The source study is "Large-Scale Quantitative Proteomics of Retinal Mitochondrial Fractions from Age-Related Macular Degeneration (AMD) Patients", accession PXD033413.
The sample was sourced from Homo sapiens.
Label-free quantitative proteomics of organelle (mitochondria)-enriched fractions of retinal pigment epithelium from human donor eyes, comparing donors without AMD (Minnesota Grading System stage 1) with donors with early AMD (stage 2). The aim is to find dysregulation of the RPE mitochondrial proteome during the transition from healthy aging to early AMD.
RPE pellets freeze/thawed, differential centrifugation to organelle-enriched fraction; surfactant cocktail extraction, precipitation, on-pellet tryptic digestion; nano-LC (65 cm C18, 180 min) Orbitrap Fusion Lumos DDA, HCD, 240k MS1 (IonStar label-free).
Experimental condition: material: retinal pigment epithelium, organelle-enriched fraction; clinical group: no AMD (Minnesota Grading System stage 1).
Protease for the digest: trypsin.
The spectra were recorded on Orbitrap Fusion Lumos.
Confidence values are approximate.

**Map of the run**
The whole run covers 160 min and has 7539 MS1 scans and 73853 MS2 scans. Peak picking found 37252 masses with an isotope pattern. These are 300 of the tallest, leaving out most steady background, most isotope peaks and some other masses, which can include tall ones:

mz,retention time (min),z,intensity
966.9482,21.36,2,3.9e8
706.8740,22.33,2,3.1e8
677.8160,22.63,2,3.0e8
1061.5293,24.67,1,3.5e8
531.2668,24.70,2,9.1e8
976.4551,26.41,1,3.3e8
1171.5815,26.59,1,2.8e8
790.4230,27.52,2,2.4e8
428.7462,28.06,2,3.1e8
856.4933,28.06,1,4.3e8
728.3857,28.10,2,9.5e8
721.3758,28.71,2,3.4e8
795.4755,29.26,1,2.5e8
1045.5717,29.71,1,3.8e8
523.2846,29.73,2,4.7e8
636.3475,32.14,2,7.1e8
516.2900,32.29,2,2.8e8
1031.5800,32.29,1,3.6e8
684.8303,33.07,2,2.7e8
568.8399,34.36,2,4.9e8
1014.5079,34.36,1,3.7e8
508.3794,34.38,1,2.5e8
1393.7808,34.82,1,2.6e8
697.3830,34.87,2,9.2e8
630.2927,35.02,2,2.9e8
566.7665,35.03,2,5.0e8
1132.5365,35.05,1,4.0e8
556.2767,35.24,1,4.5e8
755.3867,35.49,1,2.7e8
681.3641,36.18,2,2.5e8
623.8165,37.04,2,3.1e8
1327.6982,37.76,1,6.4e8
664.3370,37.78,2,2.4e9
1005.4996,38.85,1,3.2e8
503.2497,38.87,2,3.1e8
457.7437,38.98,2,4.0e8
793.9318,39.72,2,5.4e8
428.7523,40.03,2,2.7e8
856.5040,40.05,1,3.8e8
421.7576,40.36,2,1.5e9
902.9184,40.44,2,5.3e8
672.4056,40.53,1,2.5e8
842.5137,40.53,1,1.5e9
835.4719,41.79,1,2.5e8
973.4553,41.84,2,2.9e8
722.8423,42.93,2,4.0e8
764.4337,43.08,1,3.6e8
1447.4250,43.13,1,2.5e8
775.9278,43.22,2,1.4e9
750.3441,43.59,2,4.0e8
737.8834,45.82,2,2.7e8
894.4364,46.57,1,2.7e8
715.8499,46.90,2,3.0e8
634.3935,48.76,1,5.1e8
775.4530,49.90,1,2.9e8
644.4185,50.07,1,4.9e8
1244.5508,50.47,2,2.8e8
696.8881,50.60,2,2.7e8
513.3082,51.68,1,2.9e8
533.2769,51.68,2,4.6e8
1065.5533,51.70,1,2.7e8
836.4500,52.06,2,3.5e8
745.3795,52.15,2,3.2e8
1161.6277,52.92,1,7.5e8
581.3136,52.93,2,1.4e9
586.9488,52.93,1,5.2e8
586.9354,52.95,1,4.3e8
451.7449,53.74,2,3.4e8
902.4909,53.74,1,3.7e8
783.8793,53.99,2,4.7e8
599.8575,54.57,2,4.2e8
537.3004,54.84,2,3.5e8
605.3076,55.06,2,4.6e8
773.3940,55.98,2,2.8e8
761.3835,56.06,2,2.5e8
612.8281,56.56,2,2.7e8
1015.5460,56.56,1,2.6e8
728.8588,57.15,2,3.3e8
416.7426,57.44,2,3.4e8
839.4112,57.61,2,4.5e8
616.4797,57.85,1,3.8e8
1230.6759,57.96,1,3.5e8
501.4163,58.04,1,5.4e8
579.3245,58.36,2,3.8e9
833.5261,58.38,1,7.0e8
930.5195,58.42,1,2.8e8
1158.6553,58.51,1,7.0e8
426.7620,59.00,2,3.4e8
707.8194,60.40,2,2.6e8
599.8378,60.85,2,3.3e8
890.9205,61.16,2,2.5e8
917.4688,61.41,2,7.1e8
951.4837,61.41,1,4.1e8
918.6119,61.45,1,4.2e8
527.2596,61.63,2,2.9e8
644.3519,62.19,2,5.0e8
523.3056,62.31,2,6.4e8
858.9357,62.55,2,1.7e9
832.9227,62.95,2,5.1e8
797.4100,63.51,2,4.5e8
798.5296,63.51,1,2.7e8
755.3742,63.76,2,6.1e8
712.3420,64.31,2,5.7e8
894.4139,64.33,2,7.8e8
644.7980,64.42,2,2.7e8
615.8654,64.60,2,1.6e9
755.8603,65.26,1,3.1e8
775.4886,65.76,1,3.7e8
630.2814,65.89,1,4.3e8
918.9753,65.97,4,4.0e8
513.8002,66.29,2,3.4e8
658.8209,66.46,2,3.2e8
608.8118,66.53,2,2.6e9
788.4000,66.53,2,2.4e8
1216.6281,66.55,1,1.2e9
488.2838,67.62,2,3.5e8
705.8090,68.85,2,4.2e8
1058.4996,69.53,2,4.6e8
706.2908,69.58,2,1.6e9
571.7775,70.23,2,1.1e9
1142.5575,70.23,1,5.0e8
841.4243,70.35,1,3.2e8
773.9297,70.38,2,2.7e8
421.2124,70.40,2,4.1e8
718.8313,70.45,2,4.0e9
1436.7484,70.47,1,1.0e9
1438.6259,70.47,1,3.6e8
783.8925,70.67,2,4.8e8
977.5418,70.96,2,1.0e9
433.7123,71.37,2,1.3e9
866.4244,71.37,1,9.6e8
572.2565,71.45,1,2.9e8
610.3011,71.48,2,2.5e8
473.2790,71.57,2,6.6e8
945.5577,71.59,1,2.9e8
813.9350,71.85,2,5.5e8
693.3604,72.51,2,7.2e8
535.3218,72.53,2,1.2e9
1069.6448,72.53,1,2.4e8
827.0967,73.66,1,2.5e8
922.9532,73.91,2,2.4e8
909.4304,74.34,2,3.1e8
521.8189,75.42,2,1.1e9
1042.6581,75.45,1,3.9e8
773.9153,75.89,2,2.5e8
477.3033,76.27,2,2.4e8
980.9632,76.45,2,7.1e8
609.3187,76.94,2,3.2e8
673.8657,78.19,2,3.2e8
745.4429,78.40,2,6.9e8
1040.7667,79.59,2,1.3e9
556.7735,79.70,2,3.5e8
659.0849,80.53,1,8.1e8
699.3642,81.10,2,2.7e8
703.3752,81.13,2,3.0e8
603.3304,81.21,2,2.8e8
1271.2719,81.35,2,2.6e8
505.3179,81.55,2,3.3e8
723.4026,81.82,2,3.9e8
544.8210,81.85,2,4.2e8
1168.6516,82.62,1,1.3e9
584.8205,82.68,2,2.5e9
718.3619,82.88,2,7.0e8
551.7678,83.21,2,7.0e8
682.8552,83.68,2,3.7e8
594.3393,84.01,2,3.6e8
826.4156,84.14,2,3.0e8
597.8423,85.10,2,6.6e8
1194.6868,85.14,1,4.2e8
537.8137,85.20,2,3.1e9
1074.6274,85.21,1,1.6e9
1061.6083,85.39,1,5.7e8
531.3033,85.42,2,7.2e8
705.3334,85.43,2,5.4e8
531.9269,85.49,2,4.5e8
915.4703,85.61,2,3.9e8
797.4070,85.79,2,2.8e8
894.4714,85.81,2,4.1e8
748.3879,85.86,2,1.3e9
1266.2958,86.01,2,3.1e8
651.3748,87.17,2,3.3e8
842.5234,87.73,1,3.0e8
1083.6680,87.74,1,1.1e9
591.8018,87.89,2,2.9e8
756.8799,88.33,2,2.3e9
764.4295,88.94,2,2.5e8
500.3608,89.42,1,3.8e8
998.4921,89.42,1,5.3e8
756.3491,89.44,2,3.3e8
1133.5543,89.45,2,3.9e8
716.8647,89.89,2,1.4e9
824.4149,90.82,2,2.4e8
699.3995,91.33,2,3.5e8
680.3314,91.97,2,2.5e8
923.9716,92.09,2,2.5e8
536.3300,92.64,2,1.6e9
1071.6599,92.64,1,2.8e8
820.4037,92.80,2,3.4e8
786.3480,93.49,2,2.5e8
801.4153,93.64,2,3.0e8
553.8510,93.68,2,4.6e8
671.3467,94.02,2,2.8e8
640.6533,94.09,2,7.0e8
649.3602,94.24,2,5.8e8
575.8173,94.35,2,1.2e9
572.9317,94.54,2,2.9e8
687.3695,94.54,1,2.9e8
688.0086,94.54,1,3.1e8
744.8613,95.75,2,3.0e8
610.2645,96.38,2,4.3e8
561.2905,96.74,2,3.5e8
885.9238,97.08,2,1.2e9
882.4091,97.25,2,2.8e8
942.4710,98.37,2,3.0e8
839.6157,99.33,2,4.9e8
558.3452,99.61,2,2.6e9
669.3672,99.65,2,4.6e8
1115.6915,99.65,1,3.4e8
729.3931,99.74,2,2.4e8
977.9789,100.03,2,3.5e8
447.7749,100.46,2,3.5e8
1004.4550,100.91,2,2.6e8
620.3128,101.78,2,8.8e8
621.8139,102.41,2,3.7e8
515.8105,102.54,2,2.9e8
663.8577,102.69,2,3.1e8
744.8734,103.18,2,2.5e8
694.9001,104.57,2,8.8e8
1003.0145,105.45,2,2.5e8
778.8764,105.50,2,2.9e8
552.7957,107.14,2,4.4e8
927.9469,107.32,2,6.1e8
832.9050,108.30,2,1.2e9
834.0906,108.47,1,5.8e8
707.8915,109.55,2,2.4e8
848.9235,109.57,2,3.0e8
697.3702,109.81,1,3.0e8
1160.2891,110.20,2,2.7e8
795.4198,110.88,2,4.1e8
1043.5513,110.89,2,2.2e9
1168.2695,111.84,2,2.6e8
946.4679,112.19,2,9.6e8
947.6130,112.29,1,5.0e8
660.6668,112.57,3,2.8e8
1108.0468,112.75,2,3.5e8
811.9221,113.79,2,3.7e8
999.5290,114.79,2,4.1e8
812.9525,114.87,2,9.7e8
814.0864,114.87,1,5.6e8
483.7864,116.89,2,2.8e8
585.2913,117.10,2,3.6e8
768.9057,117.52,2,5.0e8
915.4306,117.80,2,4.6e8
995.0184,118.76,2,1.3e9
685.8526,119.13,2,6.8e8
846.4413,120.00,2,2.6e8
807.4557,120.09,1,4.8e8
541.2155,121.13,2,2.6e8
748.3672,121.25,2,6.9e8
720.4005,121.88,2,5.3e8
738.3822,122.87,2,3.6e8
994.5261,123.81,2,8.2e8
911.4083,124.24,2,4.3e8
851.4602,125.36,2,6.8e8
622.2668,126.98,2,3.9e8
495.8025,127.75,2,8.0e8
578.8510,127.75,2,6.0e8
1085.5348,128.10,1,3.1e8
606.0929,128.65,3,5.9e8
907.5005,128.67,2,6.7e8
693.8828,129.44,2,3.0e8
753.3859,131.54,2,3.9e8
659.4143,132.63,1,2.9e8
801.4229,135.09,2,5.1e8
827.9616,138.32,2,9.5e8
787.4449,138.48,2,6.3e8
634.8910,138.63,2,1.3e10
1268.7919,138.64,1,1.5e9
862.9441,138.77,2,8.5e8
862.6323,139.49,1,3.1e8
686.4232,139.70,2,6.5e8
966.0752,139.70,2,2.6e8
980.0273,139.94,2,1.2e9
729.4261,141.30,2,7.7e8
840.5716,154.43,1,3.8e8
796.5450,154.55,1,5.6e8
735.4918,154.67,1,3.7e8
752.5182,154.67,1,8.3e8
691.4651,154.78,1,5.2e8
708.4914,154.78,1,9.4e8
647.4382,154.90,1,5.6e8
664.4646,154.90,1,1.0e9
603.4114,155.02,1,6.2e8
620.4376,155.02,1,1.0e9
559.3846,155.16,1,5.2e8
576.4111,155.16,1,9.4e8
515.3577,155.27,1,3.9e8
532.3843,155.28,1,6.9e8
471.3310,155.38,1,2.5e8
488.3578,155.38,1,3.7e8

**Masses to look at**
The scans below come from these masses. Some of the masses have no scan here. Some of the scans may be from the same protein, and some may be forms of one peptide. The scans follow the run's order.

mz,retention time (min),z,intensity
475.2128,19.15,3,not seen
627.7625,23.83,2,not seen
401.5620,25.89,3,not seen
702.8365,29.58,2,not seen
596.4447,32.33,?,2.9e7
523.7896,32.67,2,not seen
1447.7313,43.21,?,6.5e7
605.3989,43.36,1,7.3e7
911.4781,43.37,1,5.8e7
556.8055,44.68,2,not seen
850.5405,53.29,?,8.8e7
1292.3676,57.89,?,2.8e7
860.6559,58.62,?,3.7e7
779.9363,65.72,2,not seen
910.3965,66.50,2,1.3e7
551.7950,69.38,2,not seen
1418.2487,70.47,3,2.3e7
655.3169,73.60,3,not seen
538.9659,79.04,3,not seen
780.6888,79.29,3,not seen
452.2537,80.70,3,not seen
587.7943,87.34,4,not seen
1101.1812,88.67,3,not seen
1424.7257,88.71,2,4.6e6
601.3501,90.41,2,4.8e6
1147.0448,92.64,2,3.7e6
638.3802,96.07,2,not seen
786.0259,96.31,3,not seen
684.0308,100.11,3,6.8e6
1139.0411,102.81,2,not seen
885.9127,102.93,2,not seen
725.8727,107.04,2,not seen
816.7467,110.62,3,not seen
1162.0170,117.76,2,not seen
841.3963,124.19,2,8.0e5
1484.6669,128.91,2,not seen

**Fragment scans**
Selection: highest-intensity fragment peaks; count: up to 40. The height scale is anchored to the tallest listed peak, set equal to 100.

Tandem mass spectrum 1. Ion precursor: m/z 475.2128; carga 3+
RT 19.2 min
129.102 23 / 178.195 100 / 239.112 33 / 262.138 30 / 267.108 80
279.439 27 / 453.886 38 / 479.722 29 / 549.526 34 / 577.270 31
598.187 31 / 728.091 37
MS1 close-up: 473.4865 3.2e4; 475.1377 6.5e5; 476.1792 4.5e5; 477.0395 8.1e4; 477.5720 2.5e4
Candidate: HEPVNHSDM(ox)VDK
Chance of being right: 0.90
From: Unconventional myosin-VIIa (MYO7A, Q13402)
Peaks accounted for: 129.10 -> y1-H2O, 239.11 -> a2, 262.14 -> y2, 267.11 -> b2, 577.27 -> b5

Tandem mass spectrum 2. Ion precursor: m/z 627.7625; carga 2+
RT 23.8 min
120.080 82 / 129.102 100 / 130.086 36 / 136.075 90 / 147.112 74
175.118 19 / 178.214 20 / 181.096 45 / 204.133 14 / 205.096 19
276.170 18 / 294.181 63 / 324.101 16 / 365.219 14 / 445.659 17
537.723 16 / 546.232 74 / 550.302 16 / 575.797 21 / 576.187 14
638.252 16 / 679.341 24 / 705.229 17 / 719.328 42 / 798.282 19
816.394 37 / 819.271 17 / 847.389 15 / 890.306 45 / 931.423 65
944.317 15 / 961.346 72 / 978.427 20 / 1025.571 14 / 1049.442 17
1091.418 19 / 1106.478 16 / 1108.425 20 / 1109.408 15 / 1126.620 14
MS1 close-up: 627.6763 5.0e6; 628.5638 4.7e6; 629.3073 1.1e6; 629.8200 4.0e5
Candidate: YC(cam)DHENAAFK
Chance of being right: 0.99
From: Torsin-1A-interacting protein 2 (TOR1AIP2, Q8NFQ8) (or a close relative)
Peaks accounted for: 120.08 -> imm. F, 129.10 -> y1-H2O, 130.09 -> y1-NH3, 136.08 -> imm. Y, 147.11 -> y1, 276.17 -> y2-H2O, 294.18 -> y2, 324.10 -> b2, 365.22 -> y3, 445.66 -> b7 2+, 537.72 -> y9-NH3 2+, 546.23 -> y9 2+, 550.30 -> y5, 576.19 -> b4, 679.34 -> y6, 705.23 -> b5, 816.39 -> y7, 819.27 -> b6, 890.31 -> b7, 931.42 -> y8, 944.32 -> b8-NH3, 961.35 -> b8, 1108.43 -> b9

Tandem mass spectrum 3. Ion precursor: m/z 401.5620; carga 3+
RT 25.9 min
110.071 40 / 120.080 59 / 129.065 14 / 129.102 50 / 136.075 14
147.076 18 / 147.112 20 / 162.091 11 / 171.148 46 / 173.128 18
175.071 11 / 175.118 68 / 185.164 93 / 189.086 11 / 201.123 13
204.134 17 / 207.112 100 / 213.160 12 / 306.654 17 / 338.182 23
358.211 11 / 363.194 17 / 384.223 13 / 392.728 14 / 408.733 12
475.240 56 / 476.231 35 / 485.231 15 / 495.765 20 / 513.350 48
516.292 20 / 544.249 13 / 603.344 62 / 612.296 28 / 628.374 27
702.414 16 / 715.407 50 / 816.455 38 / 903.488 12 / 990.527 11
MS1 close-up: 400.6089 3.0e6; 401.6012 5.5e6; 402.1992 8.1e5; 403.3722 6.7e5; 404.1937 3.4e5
Candidate: LVSSTSDLPKR
Chance of being right: 0.99
From: Hydroxymethylglutaryl-CoA synthase, mitochondrial (HMGCS2, P54868)
Peaks accounted for: 175.12 -> y1, 185.16 -> a2, 213.16 -> b2, 358.21 -> y6 2+, 408.73 -> y7 2+, 495.77 -> y9 2+, 513.35 -> y4, 628.37 -> y5, 715.41 -> y6, 816.46 -> y7, 903.49 -> y8, 990.53 -> y9

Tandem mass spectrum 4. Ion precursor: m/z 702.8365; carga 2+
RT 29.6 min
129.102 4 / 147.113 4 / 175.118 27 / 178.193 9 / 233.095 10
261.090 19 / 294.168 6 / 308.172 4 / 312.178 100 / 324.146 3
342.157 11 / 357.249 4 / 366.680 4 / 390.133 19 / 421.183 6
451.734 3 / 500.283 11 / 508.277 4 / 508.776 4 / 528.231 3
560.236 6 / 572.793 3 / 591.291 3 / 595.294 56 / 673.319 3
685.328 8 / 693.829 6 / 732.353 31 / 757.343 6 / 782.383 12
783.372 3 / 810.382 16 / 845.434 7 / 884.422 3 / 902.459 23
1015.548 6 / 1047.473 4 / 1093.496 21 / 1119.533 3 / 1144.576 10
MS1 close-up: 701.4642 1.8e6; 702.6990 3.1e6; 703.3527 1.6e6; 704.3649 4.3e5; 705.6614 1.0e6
Candidate: MEELGLHPADHR
Chance of being right: 0.99
From: Proline dehydrogenase 1, mitochondrial (PRODH, O43272)
Peaks accounted for: 175.12 -> y1, 233.10 -> a2, 261.09 -> b2, 294.17 -> y2-H2O, 308.17 -> int(GLH), 312.18 -> y2, 366.68 -> y6 2+, 390.13 -> b3, 421.18 -> int(HPAD), 451.73 -> y8 2+, 508.28 -> y9 2+, 508.78 -> y9 2+ isotope, 560.24 -> b5, 572.79 -> y10 2+, 595.29 -> y5, 673.32 -> b6, 693.83 -> parent-H2O 2+, 732.35 -> y6, 782.38 -> a7, 810.38 -> b7, 845.43 -> y7, 902.46 -> y8, 1015.55 -> y9, 1093.50 -> b10, 1144.58 -> y10

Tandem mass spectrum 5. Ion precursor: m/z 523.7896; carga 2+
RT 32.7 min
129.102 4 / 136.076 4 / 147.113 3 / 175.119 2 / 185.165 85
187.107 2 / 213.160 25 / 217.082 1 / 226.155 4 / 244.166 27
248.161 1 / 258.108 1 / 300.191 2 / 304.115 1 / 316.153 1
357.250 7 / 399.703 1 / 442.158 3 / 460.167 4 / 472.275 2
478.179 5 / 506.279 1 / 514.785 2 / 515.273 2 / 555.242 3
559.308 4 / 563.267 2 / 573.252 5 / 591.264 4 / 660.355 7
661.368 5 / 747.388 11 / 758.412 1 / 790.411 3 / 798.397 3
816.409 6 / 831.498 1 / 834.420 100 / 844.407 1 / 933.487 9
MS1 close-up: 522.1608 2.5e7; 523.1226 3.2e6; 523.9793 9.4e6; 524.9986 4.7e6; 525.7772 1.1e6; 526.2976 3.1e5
Compared with scan 3, this peptide measures about 156.10 Da lighter. The peaks in common include that scan's b2. Moved by the same mass: that scan's y4 to 357.25 (y3 here), y5 to 472.28 (y4 here), y6 to 559.31 (y5 here), y7 to 660.36 (y6 here), y8 to 747.39 (y7 here).
Candidate: LVSSTSDLPK
Chance of being right: 0.99
From: Hydroxymethylglutaryl-CoA synthase, mitochondrial (HMGCS2, P54868)
Peaks accounted for: 129.10 -> y1-H2O, 147.11 -> y1, 185.17 -> a2, 187.11 -> int(VS), 213.16 -> b2, 226.16 -> y2-H2O, 244.17 -> y2, 300.19 -> b3, 304.12 -> int(TSD), 316.15 -> int(SDL), 357.25 -> y3, 472.28 -> y4, 514.79 -> parent-H2O 2+, 515.27 -> parent-NH3 2+, 559.31 -> y5, 660.36 -> y6, 747.39 -> y7, 816.41 -> y8-H2O, 834.42 -> y8, 933.49 -> y9

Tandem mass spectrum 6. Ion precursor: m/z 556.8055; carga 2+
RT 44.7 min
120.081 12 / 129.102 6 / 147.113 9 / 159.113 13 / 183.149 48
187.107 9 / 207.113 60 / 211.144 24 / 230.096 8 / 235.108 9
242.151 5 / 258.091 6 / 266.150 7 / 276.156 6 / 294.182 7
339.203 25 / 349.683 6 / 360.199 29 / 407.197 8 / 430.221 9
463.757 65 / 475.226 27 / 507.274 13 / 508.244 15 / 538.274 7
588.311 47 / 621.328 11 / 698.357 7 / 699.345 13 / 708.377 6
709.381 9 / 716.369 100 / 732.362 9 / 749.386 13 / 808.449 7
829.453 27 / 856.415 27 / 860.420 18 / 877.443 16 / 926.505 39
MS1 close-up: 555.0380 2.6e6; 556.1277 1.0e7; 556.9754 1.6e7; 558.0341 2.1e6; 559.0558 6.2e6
Candidate: VSPIQIDGAGR
Chance of being right: 0.99
From: Torsin-1A-interacting protein 2 (TOR1AIP2, Q8NFQ8)
Peaks accounted for: 159.11 -> a2, 183.15 -> int(PI-CO), 187.11 -> b2, 211.14 -> int(PI), 242.15 -> int(IQ), 266.15 -> b3-H2O, 339.20 -> int(PIQ), 349.68 -> y7-H2O 2+, 360.20 -> y4, 463.76 -> y9 2+, 475.23 -> y5, 507.27 -> y10 2+, 588.31 -> y6, 698.36 -> y7-H2O, 699.35 -> y7-NH3, 716.37 -> y7, 829.45 -> y8, 926.51 -> y9
Probably mixed in: SFQQLTMEK (2+, m/z 556.28): 147.11 -> y1, 235.11 -> b2, 276.16 -> y2, 407.20 -> y3, 508.24 -> y4, 621.33 -> y5, 749.39 -> y6, 877.44 -> y7

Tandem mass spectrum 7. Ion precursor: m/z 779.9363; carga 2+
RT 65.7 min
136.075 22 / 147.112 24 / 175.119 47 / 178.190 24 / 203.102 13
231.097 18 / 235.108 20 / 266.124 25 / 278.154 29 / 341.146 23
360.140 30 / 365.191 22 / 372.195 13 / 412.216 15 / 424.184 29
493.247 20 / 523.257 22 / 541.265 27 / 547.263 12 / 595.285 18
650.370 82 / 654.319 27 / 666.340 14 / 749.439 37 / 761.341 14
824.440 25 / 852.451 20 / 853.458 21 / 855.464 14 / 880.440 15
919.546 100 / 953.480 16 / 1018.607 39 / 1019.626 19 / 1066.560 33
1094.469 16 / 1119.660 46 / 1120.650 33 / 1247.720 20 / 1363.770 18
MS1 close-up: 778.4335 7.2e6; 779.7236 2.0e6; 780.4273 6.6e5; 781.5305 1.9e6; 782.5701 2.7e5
Candidate: VPDGATVGLVPQLHR
Chance of being right: 0.99
From: Plexin-B3 (PLXNB3, Q9ULL4)
Peaks accounted for: 175.12 -> y1, 341.15 -> int(PDGA), 523.26 -> b6-H2O, 541.27 -> b6, 650.37 -> y5, 749.44 -> y6, 919.55 -> y8, 1018.61 -> y9, 1119.66 -> y10

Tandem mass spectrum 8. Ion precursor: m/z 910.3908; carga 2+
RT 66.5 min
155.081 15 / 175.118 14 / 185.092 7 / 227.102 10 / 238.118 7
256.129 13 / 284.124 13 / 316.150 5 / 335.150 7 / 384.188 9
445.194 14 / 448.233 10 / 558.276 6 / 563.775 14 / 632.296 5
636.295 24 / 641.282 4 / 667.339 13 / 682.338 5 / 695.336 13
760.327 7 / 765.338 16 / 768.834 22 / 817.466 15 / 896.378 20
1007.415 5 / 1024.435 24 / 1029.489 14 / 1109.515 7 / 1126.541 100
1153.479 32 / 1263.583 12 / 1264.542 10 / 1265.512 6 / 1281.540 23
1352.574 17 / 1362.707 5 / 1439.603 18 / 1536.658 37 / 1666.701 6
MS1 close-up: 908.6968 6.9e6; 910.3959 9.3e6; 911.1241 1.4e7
Candidate: GPEPSAQEQMEGMLC(cam)R
Chance of being right: 0.99
From: Spectrin beta chain, non-erythrocytic 2 (SPTBN2, O15020)
Peaks accounted for: 155.08 -> b2, 175.12 -> y1, 185.09 -> int(PS), 227.10 -> int(PE), 256.13 -> a3, 284.12 -> b3, 335.15 -> y2, 384.19 -> int(PSAQ), 448.23 -> y3, 636.30 -> y5, 760.33 -> y13-NH3 2+, 765.34 -> y6, 768.83 -> y13 2+, 896.38 -> y7, 1007.42 -> y8-NH3, 1024.44 -> y8, 1153.48 -> y9, 1281.54 -> y10, 1352.57 -> y11, 1439.60 -> y12, 1536.66 -> y13

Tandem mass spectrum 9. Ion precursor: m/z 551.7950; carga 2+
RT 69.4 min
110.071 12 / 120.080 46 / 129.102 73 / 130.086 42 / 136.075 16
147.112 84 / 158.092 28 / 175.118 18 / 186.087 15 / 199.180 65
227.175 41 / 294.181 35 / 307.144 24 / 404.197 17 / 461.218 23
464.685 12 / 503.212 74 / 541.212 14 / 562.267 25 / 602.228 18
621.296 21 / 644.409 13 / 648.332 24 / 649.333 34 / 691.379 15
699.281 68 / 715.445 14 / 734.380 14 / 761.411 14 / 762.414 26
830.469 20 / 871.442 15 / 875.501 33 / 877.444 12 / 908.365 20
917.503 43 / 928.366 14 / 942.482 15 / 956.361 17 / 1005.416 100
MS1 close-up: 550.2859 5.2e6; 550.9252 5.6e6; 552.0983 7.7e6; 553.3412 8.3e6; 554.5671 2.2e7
Candidate: NASDALDKIR
Chance of being right: 0.90
From: Endoplasmin (HSP90B1, P14625) (or a close relative)
Peaks accounted for: 158.09 -> a2, 175.12 -> y1, 186.09 -> b2, 644.41 -> y5, 715.45 -> y6, 830.47 -> y7, 917.50 -> y8

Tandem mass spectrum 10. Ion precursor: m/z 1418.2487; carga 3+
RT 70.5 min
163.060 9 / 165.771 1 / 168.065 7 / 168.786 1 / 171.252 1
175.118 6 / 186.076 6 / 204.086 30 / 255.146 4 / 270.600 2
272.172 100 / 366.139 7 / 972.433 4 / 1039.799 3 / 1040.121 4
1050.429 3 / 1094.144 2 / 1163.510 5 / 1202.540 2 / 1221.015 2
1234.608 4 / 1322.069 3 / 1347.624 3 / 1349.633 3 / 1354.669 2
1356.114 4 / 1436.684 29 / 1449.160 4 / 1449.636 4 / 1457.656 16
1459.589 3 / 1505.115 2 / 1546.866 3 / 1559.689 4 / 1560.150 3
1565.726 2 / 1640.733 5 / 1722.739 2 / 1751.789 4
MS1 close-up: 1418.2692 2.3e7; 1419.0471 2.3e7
Candidate: HNN(HexNAc2Hex7)DTQHIWESDSNEFSVIADPR via the M+1 peak
Chance of being right: 0.90
From: Endoplasmin (HSP90B1, P14625)
Peaks accounted for: 168.07 -> HexNAc-2H2O oxonium, 175.12 -> y1, 186.08 -> HexNAc-H2O oxonium, 204.09 -> HexNAc oxonium, 255.15 -> y2-NH3, 272.17 -> y2, 366.14 -> HexHexNAc oxonium, 1039.80 -> Y2 3+, 1234.61 -> y11, 1349.63 -> y12, 1356.11 -> Y0 2+, 1457.66 -> Y1 2+, 1459.59 -> b12-H2O, 1751.79 -> y15

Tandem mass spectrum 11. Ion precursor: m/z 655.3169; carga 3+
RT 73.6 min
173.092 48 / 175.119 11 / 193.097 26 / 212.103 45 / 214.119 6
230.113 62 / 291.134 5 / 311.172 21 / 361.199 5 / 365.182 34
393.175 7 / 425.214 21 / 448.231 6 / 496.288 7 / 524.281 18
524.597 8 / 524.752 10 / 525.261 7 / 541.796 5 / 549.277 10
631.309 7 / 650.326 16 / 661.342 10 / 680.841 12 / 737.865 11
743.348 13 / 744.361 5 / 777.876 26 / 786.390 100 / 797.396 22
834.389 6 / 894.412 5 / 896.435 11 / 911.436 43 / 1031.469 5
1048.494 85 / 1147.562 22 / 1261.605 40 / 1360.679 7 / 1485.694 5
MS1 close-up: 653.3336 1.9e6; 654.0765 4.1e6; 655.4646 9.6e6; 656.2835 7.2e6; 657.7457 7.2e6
Candidate: TAGYPNVNVHNFTTSWR
Chance of being right: 0.99
From: Spectrin beta chain, non-erythrocytic 2 (SPTBN2, O15020)
Peaks accounted for: 173.09 -> b2, 175.12 -> y1, 212.10 -> b3-H2O, 214.12 -> int(NV), 230.11 -> b3, 311.17 -> int(PNV), 361.20 -> y2, 365.18 -> a4, 393.18 -> b4, 425.21 -> int(PNVN), 448.23 -> y3, 524.28 -> int(PNVNV), 524.75 -> y8 2+, 549.28 -> y4, 631.31 -> y10 2+, 650.33 -> y5, 661.34 -> int(PNVNVH), 680.84 -> y11 2+, 737.87 -> y12 2+, 777.88 -> y13-NH3 2+, 786.39 -> y13 2+, 797.40 -> y6, 894.41 -> y7-NH3, 896.44 -> y15 2+, 911.44 -> y7, 1031.47 -> y8-NH3, 1048.49 -> y8, 1147.56 -> y9, 1261.61 -> y10, 1360.68 -> y11

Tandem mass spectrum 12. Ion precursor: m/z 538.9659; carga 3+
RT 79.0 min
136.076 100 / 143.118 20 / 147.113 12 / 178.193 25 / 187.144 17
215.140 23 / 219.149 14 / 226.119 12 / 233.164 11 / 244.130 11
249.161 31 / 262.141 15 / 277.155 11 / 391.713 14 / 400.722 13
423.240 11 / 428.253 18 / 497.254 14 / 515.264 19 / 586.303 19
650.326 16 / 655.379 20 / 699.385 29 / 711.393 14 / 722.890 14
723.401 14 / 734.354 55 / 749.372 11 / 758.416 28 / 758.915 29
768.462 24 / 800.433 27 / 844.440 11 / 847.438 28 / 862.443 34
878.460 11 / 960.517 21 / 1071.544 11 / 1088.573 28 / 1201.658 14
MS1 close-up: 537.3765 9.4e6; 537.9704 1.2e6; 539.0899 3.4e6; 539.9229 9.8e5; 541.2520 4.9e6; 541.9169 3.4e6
Candidate: VADKIQLINNMLDK
Chance of being right: 0.99
From: Phosphoglycerate kinase 1 (PGK1, P00558)
Peaks accounted for: 143.12 -> a2, 147.11 -> y1, 244.13 -> y2-H2O, 262.14 -> y2, 428.25 -> int(ADKI), 655.38 -> b6, 722.89 -> y12 2+, 734.35 -> y6, 758.42 -> y13 2+, 758.92 -> y13 2+ isotope, 768.46 -> b7, 847.44 -> y7, 960.52 -> y8, 1071.54 -> y9-NH3, 1088.57 -> y9, 1201.66 -> y10

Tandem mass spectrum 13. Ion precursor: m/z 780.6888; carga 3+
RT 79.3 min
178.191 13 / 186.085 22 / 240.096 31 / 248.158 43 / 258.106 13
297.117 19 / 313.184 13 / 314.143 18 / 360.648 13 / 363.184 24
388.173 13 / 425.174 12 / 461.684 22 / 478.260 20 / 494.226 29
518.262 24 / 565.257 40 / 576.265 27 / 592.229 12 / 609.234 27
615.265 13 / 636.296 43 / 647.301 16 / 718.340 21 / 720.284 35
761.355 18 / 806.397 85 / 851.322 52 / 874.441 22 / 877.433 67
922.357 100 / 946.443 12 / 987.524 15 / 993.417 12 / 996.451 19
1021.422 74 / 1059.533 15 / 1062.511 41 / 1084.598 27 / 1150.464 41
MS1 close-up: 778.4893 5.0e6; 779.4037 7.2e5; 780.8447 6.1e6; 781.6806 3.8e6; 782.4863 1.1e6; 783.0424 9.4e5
Candidate: C(cam)FFHQMAVEQGQAGLAAMDTK
Chance of being right: 0.99
From: Proline dehydrogenase 1, mitochondrial (PRODH, O43272)
Peaks accounted for: 186.09 -> int(QG), 240.10 -> int(EQ-H2O), 248.16 -> y2, 258.11 -> int(EQ), 313.18 -> int(AGLA), 314.14 -> int(QGQ), 360.65 -> b5 2+, 363.18 -> y3, 461.68 -> b7 2+, 494.23 -> y4, 565.26 -> y5, 592.23 -> b4, 636.30 -> y6, 720.28 -> b5, 806.40 -> y8, 851.32 -> b6, 877.43 -> y9, 922.36 -> b7, 1021.42 -> b8, 1062.51 -> y11, 1150.46 -> b9

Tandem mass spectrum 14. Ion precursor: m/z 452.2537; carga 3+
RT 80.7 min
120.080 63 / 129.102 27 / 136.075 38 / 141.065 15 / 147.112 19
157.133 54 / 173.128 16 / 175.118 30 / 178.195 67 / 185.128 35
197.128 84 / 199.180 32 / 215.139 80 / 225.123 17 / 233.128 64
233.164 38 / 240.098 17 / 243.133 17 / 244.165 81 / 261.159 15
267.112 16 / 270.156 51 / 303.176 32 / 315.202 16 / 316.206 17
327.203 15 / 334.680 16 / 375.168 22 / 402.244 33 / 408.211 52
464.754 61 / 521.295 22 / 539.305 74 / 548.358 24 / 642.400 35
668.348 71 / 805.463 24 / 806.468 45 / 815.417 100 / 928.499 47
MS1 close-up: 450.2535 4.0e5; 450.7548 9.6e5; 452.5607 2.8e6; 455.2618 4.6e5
Candidate: ELALLFEHVQR
Chance of being right: 0.99
From: Potassium voltage-gated channel subfamily KQT member 4 (KCNQ4, P56696)
Peaks accounted for: 120.08 -> imm. F, 157.13 -> int(LA-CO), 175.12 -> y1, 185.13 -> int(LA), 215.14 -> a2, 225.12 -> b2-H2O, 233.16 -> int(LF-CO), 243.13 -> b2, 261.16 -> int(LF), 270.16 -> y4 2+, 303.18 -> y2, 334.68 -> y5 2+, 402.24 -> y3, 408.21 -> y6 2+, 464.75 -> y7 2+, 521.30 -> y8 2+, 539.31 -> y4, 668.35 -> y5, 815.42 -> y6, 928.50 -> y7

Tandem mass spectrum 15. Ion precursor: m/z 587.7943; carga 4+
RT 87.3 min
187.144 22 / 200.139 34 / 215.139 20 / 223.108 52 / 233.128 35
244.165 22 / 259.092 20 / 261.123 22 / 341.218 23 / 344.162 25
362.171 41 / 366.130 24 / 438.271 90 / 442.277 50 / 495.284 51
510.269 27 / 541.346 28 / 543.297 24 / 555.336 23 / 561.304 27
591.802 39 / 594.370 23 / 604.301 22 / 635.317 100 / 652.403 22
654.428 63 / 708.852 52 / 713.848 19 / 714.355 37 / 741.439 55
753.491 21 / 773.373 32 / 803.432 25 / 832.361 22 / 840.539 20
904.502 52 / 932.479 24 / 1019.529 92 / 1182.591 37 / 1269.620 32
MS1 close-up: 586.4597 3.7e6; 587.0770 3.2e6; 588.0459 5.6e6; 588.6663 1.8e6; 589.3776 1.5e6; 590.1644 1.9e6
Candidate: AKPYTLEEFSYDYFRPPPK
Chance of being right: 0.99
From: Unconventional myosin-VIIa (MYO7A, Q13402)
Peaks accounted for: 187.14 -> int(TL-CO), 200.14 -> b2, 215.14 -> int(TL), 233.13 -> int(PY-CO), 244.17 -> y2, 259.09 -> int(EE), 261.12 -> int(PY), 341.22 -> y3, 344.16 -> int(PYT-H2O), 362.17 -> int(PYT), 366.13 -> int(SYD), 438.27 -> y4, 510.27 -> y8 2+, 543.30 -> b5-H2O, 561.30 -> b5, 591.80 -> y9 2+, 594.37 -> y5, 604.30 -> int(PYTLE), 635.32 -> y10 2+, 708.85 -> y11 2+, 741.44 -> y6, 773.37 -> y12 2+, 803.43 -> b7, 904.50 -> y7, 932.48 -> b8, 1019.53 -> y8, 1182.59 -> y9, 1269.62 -> y10

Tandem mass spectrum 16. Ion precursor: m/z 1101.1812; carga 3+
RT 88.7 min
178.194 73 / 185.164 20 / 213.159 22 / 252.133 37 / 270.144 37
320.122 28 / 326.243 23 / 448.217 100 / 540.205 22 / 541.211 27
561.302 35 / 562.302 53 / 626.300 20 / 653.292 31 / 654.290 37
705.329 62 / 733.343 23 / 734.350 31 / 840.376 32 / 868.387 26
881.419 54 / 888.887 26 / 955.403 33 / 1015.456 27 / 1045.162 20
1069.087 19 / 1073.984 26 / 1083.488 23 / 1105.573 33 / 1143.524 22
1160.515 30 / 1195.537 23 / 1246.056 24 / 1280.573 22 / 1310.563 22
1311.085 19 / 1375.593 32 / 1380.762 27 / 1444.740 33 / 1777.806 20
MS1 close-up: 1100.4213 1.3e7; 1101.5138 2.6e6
Candidate: GLPATLEETAGDSGLIHC(cam)QAHQFYPSMSQR
Chance of being right: 0.90
From: Plexin-B3 (PLXNB3, Q9ULL4)
Peaks accounted for: 252.13 -> int(PAT-H2O), 270.14 -> int(PAT), 705.33 -> y6, 868.39 -> y7, 888.89 -> y14 2+, 1015.46 -> y8, 1073.98 -> y18 2+, 1143.52 -> y9, 1195.54 -> y21 2+, 1246.06 -> y22 2+, 1280.57 -> y10, 1310.56 -> y23 2+

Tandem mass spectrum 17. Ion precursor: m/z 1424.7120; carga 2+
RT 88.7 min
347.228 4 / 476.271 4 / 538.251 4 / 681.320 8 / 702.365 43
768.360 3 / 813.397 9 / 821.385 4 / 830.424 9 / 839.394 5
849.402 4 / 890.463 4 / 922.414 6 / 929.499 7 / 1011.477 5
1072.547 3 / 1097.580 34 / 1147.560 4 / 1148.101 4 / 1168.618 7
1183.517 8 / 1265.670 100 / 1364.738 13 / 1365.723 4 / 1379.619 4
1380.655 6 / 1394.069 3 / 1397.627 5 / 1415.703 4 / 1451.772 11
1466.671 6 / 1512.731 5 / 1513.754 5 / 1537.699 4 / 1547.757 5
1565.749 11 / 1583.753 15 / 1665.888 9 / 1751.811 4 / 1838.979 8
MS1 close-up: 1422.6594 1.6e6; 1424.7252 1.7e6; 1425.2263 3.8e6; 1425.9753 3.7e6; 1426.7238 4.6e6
Candidate: (pyro)-QKGDTPASATAGDTLSVPAPAVQPEESLK
Chance of being right: 0.99
From: a variant or close relative of MICOS complex subunit MIC60 (IMMT, Q16891)
Peaks accounted for: 347.23 -> y3, 476.27 -> y4, 681.32 -> b7, 702.37 -> y6, 813.40 -> y7-NH3, 821.39 -> b9-H2O, 830.42 -> y7, 839.39 -> b9, 922.41 -> b10-H2O, 929.50 -> y8, 1011.48 -> b11, 1097.58 -> y10, 1168.62 -> y11, 1183.52 -> b13, 1265.67 -> y12, 1364.74 -> y13, 1415.70 -> parent-H2O 2+, 1451.77 -> y14, 1466.67 -> b16-H2O, 1565.75 -> b17-H2O, 1583.75 -> b17, 1665.89 -> y16

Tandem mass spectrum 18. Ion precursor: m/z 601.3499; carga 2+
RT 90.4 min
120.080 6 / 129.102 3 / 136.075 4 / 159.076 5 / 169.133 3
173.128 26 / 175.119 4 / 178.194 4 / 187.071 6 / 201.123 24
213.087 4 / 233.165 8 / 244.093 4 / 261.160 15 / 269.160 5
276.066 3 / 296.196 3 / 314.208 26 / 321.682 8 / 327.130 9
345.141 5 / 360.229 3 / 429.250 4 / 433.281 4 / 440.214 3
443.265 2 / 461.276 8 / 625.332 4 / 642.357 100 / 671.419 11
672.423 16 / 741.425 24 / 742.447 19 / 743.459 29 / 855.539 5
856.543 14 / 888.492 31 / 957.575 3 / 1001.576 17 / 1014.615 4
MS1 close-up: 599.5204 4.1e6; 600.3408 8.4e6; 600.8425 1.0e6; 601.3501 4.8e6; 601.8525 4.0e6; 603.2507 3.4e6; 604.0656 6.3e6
Candidate: unknown

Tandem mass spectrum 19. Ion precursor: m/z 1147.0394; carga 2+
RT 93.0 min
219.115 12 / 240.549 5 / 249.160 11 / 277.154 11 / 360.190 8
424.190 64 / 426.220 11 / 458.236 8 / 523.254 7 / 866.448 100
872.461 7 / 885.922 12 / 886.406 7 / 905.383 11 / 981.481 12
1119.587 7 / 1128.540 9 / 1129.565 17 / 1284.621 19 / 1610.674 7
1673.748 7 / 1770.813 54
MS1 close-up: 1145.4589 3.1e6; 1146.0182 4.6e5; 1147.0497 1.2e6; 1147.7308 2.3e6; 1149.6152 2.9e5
Candidate: YIM(ox)VPSGNMGVFDPTEIHNR
Chance of being right: 0.90
From: Protein cornichon homolog 4 (CNIH4, Q9P003)
Peaks accounted for: 249.16 -> a2, 277.15 -> b2, 360.19 -> b3-CH4SO, 424.19 -> b3, 426.22 -> y3, 523.25 -> b4, 866.45 -> y7, 885.92 -> y16 2+, 981.48 -> y8, 1128.54 -> y9, 1284.62 -> y11, 1673.75 -> y15, 1770.81 -> y16

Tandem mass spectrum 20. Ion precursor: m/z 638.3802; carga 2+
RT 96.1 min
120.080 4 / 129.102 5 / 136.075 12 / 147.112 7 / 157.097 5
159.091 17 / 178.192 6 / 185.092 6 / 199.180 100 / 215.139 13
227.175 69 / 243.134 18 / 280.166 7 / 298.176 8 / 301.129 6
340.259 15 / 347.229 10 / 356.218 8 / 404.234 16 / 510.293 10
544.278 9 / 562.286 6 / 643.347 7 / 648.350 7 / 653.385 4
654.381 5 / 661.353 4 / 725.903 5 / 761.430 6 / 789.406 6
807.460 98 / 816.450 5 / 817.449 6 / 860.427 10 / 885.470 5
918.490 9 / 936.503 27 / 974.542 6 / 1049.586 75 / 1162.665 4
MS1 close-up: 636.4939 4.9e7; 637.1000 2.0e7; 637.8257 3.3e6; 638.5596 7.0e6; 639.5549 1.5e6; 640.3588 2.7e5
Candidate: LILEPSLYTVK
Chance of being right: 0.99
From: Coatomer subunit zeta-1 (COPZ1, P61923)
Peaks accounted for: 129.10 -> y1-H2O, 136.08 -> imm. Y, 147.11 -> y1, 157.10 -> int(PS-CO), 185.09 -> int(PS), 199.18 -> a2, 215.14 -> int(LE-CO), 227.18 -> b2, 243.13 -> int(LE), 280.17 -> int(PSL-H2O), 298.18 -> int(PSL), 340.26 -> b3, 347.23 -> y3, 356.22 -> int(ILE), 404.23 -> y7 2+, 510.29 -> y4, 562.29 -> int(PSLYT), 653.39 -> b6, 661.35 -> int(PSLYTV), 807.46 -> y7, 918.49 -> y8-H2O, 936.50 -> y8, 1049.59 -> y9, 1162.67 -> y10

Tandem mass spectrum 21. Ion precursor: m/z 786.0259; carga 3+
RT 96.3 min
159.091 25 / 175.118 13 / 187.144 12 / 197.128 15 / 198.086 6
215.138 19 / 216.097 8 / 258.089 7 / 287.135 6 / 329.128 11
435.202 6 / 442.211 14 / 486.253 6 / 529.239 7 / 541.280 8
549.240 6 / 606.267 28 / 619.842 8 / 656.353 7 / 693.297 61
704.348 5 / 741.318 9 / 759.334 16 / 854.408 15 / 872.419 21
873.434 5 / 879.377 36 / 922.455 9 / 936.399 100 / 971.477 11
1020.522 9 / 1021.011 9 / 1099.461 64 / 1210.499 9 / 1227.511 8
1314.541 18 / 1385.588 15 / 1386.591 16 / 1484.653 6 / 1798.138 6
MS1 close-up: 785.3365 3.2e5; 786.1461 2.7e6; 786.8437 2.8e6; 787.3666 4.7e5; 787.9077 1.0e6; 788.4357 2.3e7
Candidate: LTESPC(cam)ALVASQYGWSGNMER
Chance of being right: 0.99
From: Endoplasmin (HSP90B1, P14625)
Peaks accounted for: 159.09 -> imm. W, 175.12 -> y1, 187.14 -> a2, 197.13 -> b2-H2O, 198.09 -> int(SQ-H2O), 215.14 -> b2, 216.10 -> int(SQ), 258.09 -> int(PC(cam)), 287.14 -> y2-NH3, 329.13 -> int(PC(cam)A), 435.20 -> y3, 442.21 -> int(PC(cam)AL), 541.28 -> int(PC(cam)ALV), 549.24 -> y4, 606.27 -> y5, 693.30 -> y6, 741.32 -> b7-H2O, 759.33 -> b7, 854.41 -> b8-H2O, 872.42 -> b8, 879.38 -> y7, 936.40 -> y8, 971.48 -> b9, 1099.46 -> y9, 1210.50 -> y10-NH3, 1227.51 -> y10, 1314.54 -> y11, 1385.59 -> y12, 1386.59 -> y12 isotope, 1484.65 -> y13

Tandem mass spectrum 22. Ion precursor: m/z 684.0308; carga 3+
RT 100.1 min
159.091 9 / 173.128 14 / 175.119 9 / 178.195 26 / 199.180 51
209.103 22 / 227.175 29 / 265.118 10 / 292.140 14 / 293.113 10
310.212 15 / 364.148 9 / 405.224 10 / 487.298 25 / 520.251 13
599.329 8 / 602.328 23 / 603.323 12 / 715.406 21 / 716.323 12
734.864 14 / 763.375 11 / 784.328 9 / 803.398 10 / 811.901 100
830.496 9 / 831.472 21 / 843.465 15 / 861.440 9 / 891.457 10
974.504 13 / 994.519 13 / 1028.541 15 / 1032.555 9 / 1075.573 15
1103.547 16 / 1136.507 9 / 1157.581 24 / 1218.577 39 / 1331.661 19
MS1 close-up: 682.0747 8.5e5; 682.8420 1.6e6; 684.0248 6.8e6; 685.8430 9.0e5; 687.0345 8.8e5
Candidate: no confident match

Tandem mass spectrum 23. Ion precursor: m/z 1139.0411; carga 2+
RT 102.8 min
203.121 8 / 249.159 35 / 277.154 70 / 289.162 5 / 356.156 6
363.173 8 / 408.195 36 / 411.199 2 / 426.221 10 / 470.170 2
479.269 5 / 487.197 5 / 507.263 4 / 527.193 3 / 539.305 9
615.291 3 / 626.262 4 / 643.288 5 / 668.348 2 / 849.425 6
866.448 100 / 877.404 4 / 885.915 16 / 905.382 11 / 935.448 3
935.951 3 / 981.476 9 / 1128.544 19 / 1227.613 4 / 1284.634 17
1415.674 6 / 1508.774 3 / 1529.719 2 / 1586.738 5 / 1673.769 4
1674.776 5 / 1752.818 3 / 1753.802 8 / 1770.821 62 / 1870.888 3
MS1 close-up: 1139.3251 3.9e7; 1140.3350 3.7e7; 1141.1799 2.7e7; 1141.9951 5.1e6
Compared with scan 19, the neutral mass is about 16.00 Da lighter. Shared peaks include scan 19's y3, y7, y8, y9, y11, y15, y16 and y16 2+. Moved by the same mass: that scan's b3 to 408.20, b4 to 507.26.
Candidate: YIMVPSGNMGVFDPTEIHNR
Chance of being right: 0.99
From: Protein cornichon homolog 4 (CNIH4, Q9P003)
Peaks accounted for: 249.16 -> a2, 277.15 -> b2, 289.16 -> y2, 356.16 -> int(PSGN), 408.20 -> b3, 426.22 -> y3, 479.27 -> a4, 487.20 -> int(PSGNM), 507.26 -> b4, 539.31 -> y4, 668.35 -> y5, 849.43 -> y7-NH3, 866.45 -> y7, 877.40 -> y16-NH3 2+, 885.92 -> y16 2+, 935.45 -> y17 2+, 935.95 -> y17 2+ isotope, 981.48 -> y8, 1128.54 -> y9, 1227.61 -> y10, 1284.63 -> y11, 1415.67 -> y12, 1529.72 -> y13, 1586.74 -> y14, 1673.77 -> y15, 1674.78 -> y15 isotope, 1752.82 -> y16-H2O, 1753.80 -> y16-NH3, 1770.82 -> y16

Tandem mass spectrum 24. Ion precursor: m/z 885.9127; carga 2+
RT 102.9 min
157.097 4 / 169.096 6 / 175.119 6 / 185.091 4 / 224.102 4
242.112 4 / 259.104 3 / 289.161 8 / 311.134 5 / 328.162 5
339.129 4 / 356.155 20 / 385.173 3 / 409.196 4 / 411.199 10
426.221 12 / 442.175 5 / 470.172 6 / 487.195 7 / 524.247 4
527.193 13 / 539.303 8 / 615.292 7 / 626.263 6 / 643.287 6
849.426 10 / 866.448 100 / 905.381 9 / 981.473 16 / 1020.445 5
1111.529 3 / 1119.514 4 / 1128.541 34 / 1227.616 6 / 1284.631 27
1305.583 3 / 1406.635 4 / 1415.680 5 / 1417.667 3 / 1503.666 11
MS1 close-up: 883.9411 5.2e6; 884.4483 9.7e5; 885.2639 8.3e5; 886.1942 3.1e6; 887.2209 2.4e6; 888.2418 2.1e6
Compared with scan 23, this peptide measures about 506.26 Da lighter. Shared peaks include that scan's y3, y4, y7, y8, y9, y10, y11 and y12.
Candidate: PSGNMGVFDPTEIHNR
Chance of being right: 0.99
From: Protein cornichon homolog 4 (CNIH4, Q9P003)
Peaks accounted for: 157.10 -> a2, 175.12 -> y1, 185.09 -> b2, 224.10 -> b3-H2O, 242.11 -> b3, 259.10 -> int(SGN), 289.16 -> y2, 328.16 -> a4, 339.13 -> b4-NH3, 356.16 -> b4, 409.20 -> y3-NH3, 426.22 -> y3, 470.17 -> b5-NH3, 487.20 -> b5, 527.19 -> b6-NH3, 539.30 -> y4, 615.29 -> a7, 626.26 -> b7-NH3, 643.29 -> b7, 849.43 -> y7-NH3, 866.45 -> y7, 905.38 -> b9, 981.47 -> y8, 1128.54 -> y9, 1227.62 -> y10, 1284.63 -> y11, 1415.68 -> y12

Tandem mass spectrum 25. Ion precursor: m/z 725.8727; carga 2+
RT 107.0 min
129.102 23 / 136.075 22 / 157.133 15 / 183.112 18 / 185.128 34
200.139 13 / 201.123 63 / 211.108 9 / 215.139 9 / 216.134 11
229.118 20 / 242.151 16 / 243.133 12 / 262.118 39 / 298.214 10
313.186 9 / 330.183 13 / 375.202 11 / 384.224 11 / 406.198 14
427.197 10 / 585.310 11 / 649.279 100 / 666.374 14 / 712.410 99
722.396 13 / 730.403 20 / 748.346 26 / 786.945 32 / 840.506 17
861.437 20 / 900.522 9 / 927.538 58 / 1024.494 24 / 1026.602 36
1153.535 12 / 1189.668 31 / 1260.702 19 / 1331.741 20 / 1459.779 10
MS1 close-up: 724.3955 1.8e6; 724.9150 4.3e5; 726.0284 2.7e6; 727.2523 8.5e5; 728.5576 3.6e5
Candidate: LALEYIVPC(cam)MNK
Chance of being right: 0.99
From: Egl nine homolog 1 (EGLN1, Q9GZT9)
Peaks accounted for: 129.10 -> y1-H2O, 136.08 -> imm. Y, 157.13 -> a2, 185.13 -> b2, 298.21 -> b3, 406.20 -> int(LEY), 649.28 -> y5, 748.35 -> y6, 861.44 -> y7, 1024.49 -> y8, 1153.54 -> y9
Probably mixed in: EVFNILQAAYVSKPGAQLAR (3+, m/z 725.73): 229.12 -> b2, 712.41 -> y7, 840.51 -> y8, 927.54 -> y9, 1026.60 -> y10, 1189.67 -> y11, 1260.70 -> y12, 1331.74 -> y13

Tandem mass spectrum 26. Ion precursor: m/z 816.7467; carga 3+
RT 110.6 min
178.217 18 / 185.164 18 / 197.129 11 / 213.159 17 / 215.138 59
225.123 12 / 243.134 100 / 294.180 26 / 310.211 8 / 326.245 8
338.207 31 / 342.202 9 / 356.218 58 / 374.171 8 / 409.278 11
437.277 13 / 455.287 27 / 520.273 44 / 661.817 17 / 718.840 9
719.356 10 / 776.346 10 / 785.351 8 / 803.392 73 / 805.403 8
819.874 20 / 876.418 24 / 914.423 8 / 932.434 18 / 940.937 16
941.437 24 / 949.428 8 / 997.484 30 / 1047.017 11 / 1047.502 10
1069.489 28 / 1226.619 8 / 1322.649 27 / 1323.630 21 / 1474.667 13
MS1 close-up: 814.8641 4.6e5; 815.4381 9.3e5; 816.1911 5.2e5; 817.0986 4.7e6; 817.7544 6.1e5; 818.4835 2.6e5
Candidate: ELLVIELSDNPGVHEPGEPEFK
Chance of being right: 0.99
From: Carboxypeptidase E (CPE, P16870)
Peaks accounted for: 185.16 -> int(LV-CO), 213.16 -> int(LV), 215.14 -> a2, 225.12 -> b2-H2O, 243.13 -> b2, 294.18 -> y2, 326.25 -> int(LLV), 338.21 -> b3-H2O, 342.20 -> int(VIE), 356.22 -> b3, 374.17 -> int(PEF), 437.28 -> b4-H2O, 455.29 -> b4, 520.27 -> y4, 661.82 -> y12 2+, 718.84 -> y13 2+, 776.35 -> y14 2+, 803.39 -> y7, 819.87 -> y15 2+, 876.42 -> y16 2+, 914.42 -> y8-H2O, 932.43 -> y8, 940.94 -> y17 2+, 941.44 -> y17 2+ isotope, 997.48 -> y18 2+, 1047.02 -> y19 2+, 1069.49 -> y9, 1322.65 -> y12

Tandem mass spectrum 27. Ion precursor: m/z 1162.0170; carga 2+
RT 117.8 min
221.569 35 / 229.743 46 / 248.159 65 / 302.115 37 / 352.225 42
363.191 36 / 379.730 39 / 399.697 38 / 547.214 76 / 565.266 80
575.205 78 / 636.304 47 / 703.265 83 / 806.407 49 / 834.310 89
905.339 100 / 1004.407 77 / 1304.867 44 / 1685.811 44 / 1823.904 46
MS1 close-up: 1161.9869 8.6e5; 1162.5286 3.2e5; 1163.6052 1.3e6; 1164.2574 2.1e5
Relative to scan 13, the neutral mass is about 17.03 Da lighter. Recurring here: scan 13's y2, y3, y5, y6 and y8. Shifted by that mass: that scan's b4 to 575.21, b5 to 703.27, b6 to 834.31, b7 to 905.34, b8 to 1004.41.
Candidate: C(pyrocam)FFHQMAVEQGQAGLAAMDTK
Chance of being right: 0.70
Next best: anything else, probability 0.30
From: Proline dehydrogenase 1, mitochondrial (PRODH, O43272), if the peptide is right
Peaks accounted for: 248.16 -> y2, 363.19 -> y3, 547.21 -> a4, 565.27 -> y5, 575.21 -> b4, 636.30 -> y6, 703.27 -> b5, 806.41 -> y8, 834.31 -> b6, 905.34 -> b7, 1004.41 -> b8

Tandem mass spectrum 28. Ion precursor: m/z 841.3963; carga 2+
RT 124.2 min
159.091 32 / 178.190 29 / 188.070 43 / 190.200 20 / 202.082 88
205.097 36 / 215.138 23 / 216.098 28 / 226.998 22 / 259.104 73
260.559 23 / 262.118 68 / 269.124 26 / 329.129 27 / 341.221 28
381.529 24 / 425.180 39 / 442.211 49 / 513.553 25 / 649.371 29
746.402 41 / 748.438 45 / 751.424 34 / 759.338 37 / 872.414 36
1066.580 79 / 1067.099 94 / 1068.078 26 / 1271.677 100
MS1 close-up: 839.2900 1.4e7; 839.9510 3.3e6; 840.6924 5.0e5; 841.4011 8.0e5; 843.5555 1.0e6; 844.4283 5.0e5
Compared with scan 21, the neutral mass is about 674.28 Da lighter. Recurring here: scan 21's b2, b7 and b8. Moved by the same mass: that scan's y7 to 205.10 (y1 here), y8 to 262.12 (y2 here), y9 to 425.18 (y3 here).
Candidate: LTESPC(cam)ALVASQYGW
Chance of being right: 0.90
From: Endoplasmin (HSP90B1, P14625)
Peaks accounted for: 159.09 -> imm. W, 205.10 -> y1, 215.14 -> b2, 262.12 -> y2, 329.13 -> int(PC(cam)A), 425.18 -> y3, 442.21 -> int(PC(cam)AL), 759.34 -> b7, 872.41 -> b8

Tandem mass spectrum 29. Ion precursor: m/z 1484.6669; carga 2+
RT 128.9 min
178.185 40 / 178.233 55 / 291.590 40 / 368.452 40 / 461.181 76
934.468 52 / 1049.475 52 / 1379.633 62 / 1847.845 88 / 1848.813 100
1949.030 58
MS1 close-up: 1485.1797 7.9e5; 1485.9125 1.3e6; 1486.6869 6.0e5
Candidate: NMNTLYPDATPEELQAMDNVC(cam)IIC(cam)R
Chance of being right: 0.60
Next best: anything else, probability 0.40
From: E3 ubiquitin-protein ligase synoviolin (SYVN1, Q86TM6), if the peptide is right
Peaks accounted for: 461.18 -> b4, 934.47 -> y7, 1049.48 -> y8, 1379.63 -> y11, 1847.85 -> y15

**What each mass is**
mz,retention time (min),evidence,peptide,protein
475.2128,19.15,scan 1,HEPVNHSDM(ox)VDK,MYO7A
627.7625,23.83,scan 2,YC(cam)DHENAAFK,TOR1AIP2 (or a close relative)
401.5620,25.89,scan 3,LVSSTSDLPKR,HMGCS2
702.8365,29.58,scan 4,MEELGLHPADHR,PRODH
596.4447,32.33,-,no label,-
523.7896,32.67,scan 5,LVSSTSDLPK,HMGCS2
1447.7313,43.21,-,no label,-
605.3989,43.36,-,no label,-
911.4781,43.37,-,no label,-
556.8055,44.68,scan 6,VSPIQIDGAGR,TOR1AIP2
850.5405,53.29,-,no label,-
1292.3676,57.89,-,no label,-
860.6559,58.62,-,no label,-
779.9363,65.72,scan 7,VPDGATVGLVPQLHR,PLXNB3
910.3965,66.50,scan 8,GPEPSAQEQMEGMLC(cam)R,SPTBN2
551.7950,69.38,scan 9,NASDALDKIR,HSP90B1 (or a close relative)
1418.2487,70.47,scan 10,HNN(HexNAc2Hex7)DTQHIWESDSNEFSVIADPR via the M+1 peak,HSP90B1
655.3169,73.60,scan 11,TAGYPNVNVHNFTTSWR,SPTBN2
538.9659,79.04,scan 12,VADKIQLINNMLDK,PGK1
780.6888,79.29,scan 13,C(cam)FFHQMAVEQGQAGLAAMDTK,PRODH
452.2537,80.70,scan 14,ELALLFEHVQR,KCNQ4
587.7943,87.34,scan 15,AKPYTLEEFSYDYFRPPPK,MYO7A
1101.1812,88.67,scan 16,GLPATLEETAGDSGLIHC(cam)QAHQFYPSMSQR,PLXNB3
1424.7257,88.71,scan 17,(pyro)-QKGDTPASATAGDTLSVPAPAVQPEESLK,a variant or close relative of IMMT
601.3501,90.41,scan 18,no label,-
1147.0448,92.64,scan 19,YIM(ox)VPSGNMGVFDPTEIHNR,CNIH4
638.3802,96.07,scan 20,LILEPSLYTVK,COPZ1
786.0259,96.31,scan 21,LTESPC(cam)ALVASQYGWSGNMER,HSP90B1
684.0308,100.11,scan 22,no label,-
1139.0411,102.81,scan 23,YIMVPSGNMGVFDPTEIHNR,CNIH4
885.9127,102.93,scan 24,PSGNMGVFDPTEIHNR,CNIH4
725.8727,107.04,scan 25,LALEYIVPC(cam)MNK,EGLN1
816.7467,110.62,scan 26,ELLVIELSDNPGVHEPGEPEFK,CPE
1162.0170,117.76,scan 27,C(pyrocam)FFHQMAVEQGQAGLAAMDTK (uncertain),"PRODH, if the peptide is right"
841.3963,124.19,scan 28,LTESPC(cam)ALVASQYGW,HSP90B1
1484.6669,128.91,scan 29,NMNTLYPDATPEELQAMDNVC(cam)IIC(cam)R (uncertain),"SYVN1, if the peptide is right"

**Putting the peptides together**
- Scans 1 and 15: 2 peptides of Unconventional myosin-VIIa (MYO7A, Q13402). These scans cover residues 934-945 and 1709-1727 of its 2215 residues.
- Scans 2 and 6: 2 peptides of Torsin-1A-interacting protein 2 (TOR1AIP2, Q8NFQ8). These scans cover residues 325-335 and 381-390 of its 470 residues. 1 of the peptides could also come from a close relative.
- Scans 3 and 5: 2 peptides of Hydroxymethylglutaryl-CoA synthase, mitochondrial (HMGCS2, P54868). These scans cover residues 438-448 of its 508 residues.
- Scans 4 and 13: 2 peptides of Proline dehydrogenase 1, mitochondrial (PRODH, O43272). These scans cover residues 256-276 and 510-521 of its 600 residues. Scan 27 may belong here too.
- Scans 7 and 16: 2 peptides of Plexin-B3 (PLXNB3, Q9ULL4). These scans cover residues 730-759 and 1612-1626 of its 1909 residues.
- Scans 8 and 11: 2 peptides of Spectrin beta chain, non-erythrocytic 2 (SPTBN2, O15020). These scans cover residues 190-206 and 2212-2227 of its 2390 residues.
- Scans 9, 10, 21 and 28: 4 peptides of Endoplasmin (HSP90B1, P14625). These scans cover residues 107-116, 215-237 and 640-660 of its 803 residues. 1 of the peptides could also come from a close relative.
- Scans 19, 23 and 24: 2 peptides of Protein cornichon homolog 4 (CNIH4, Q9P003). These scans cover residues 85-104 of its 139 residues.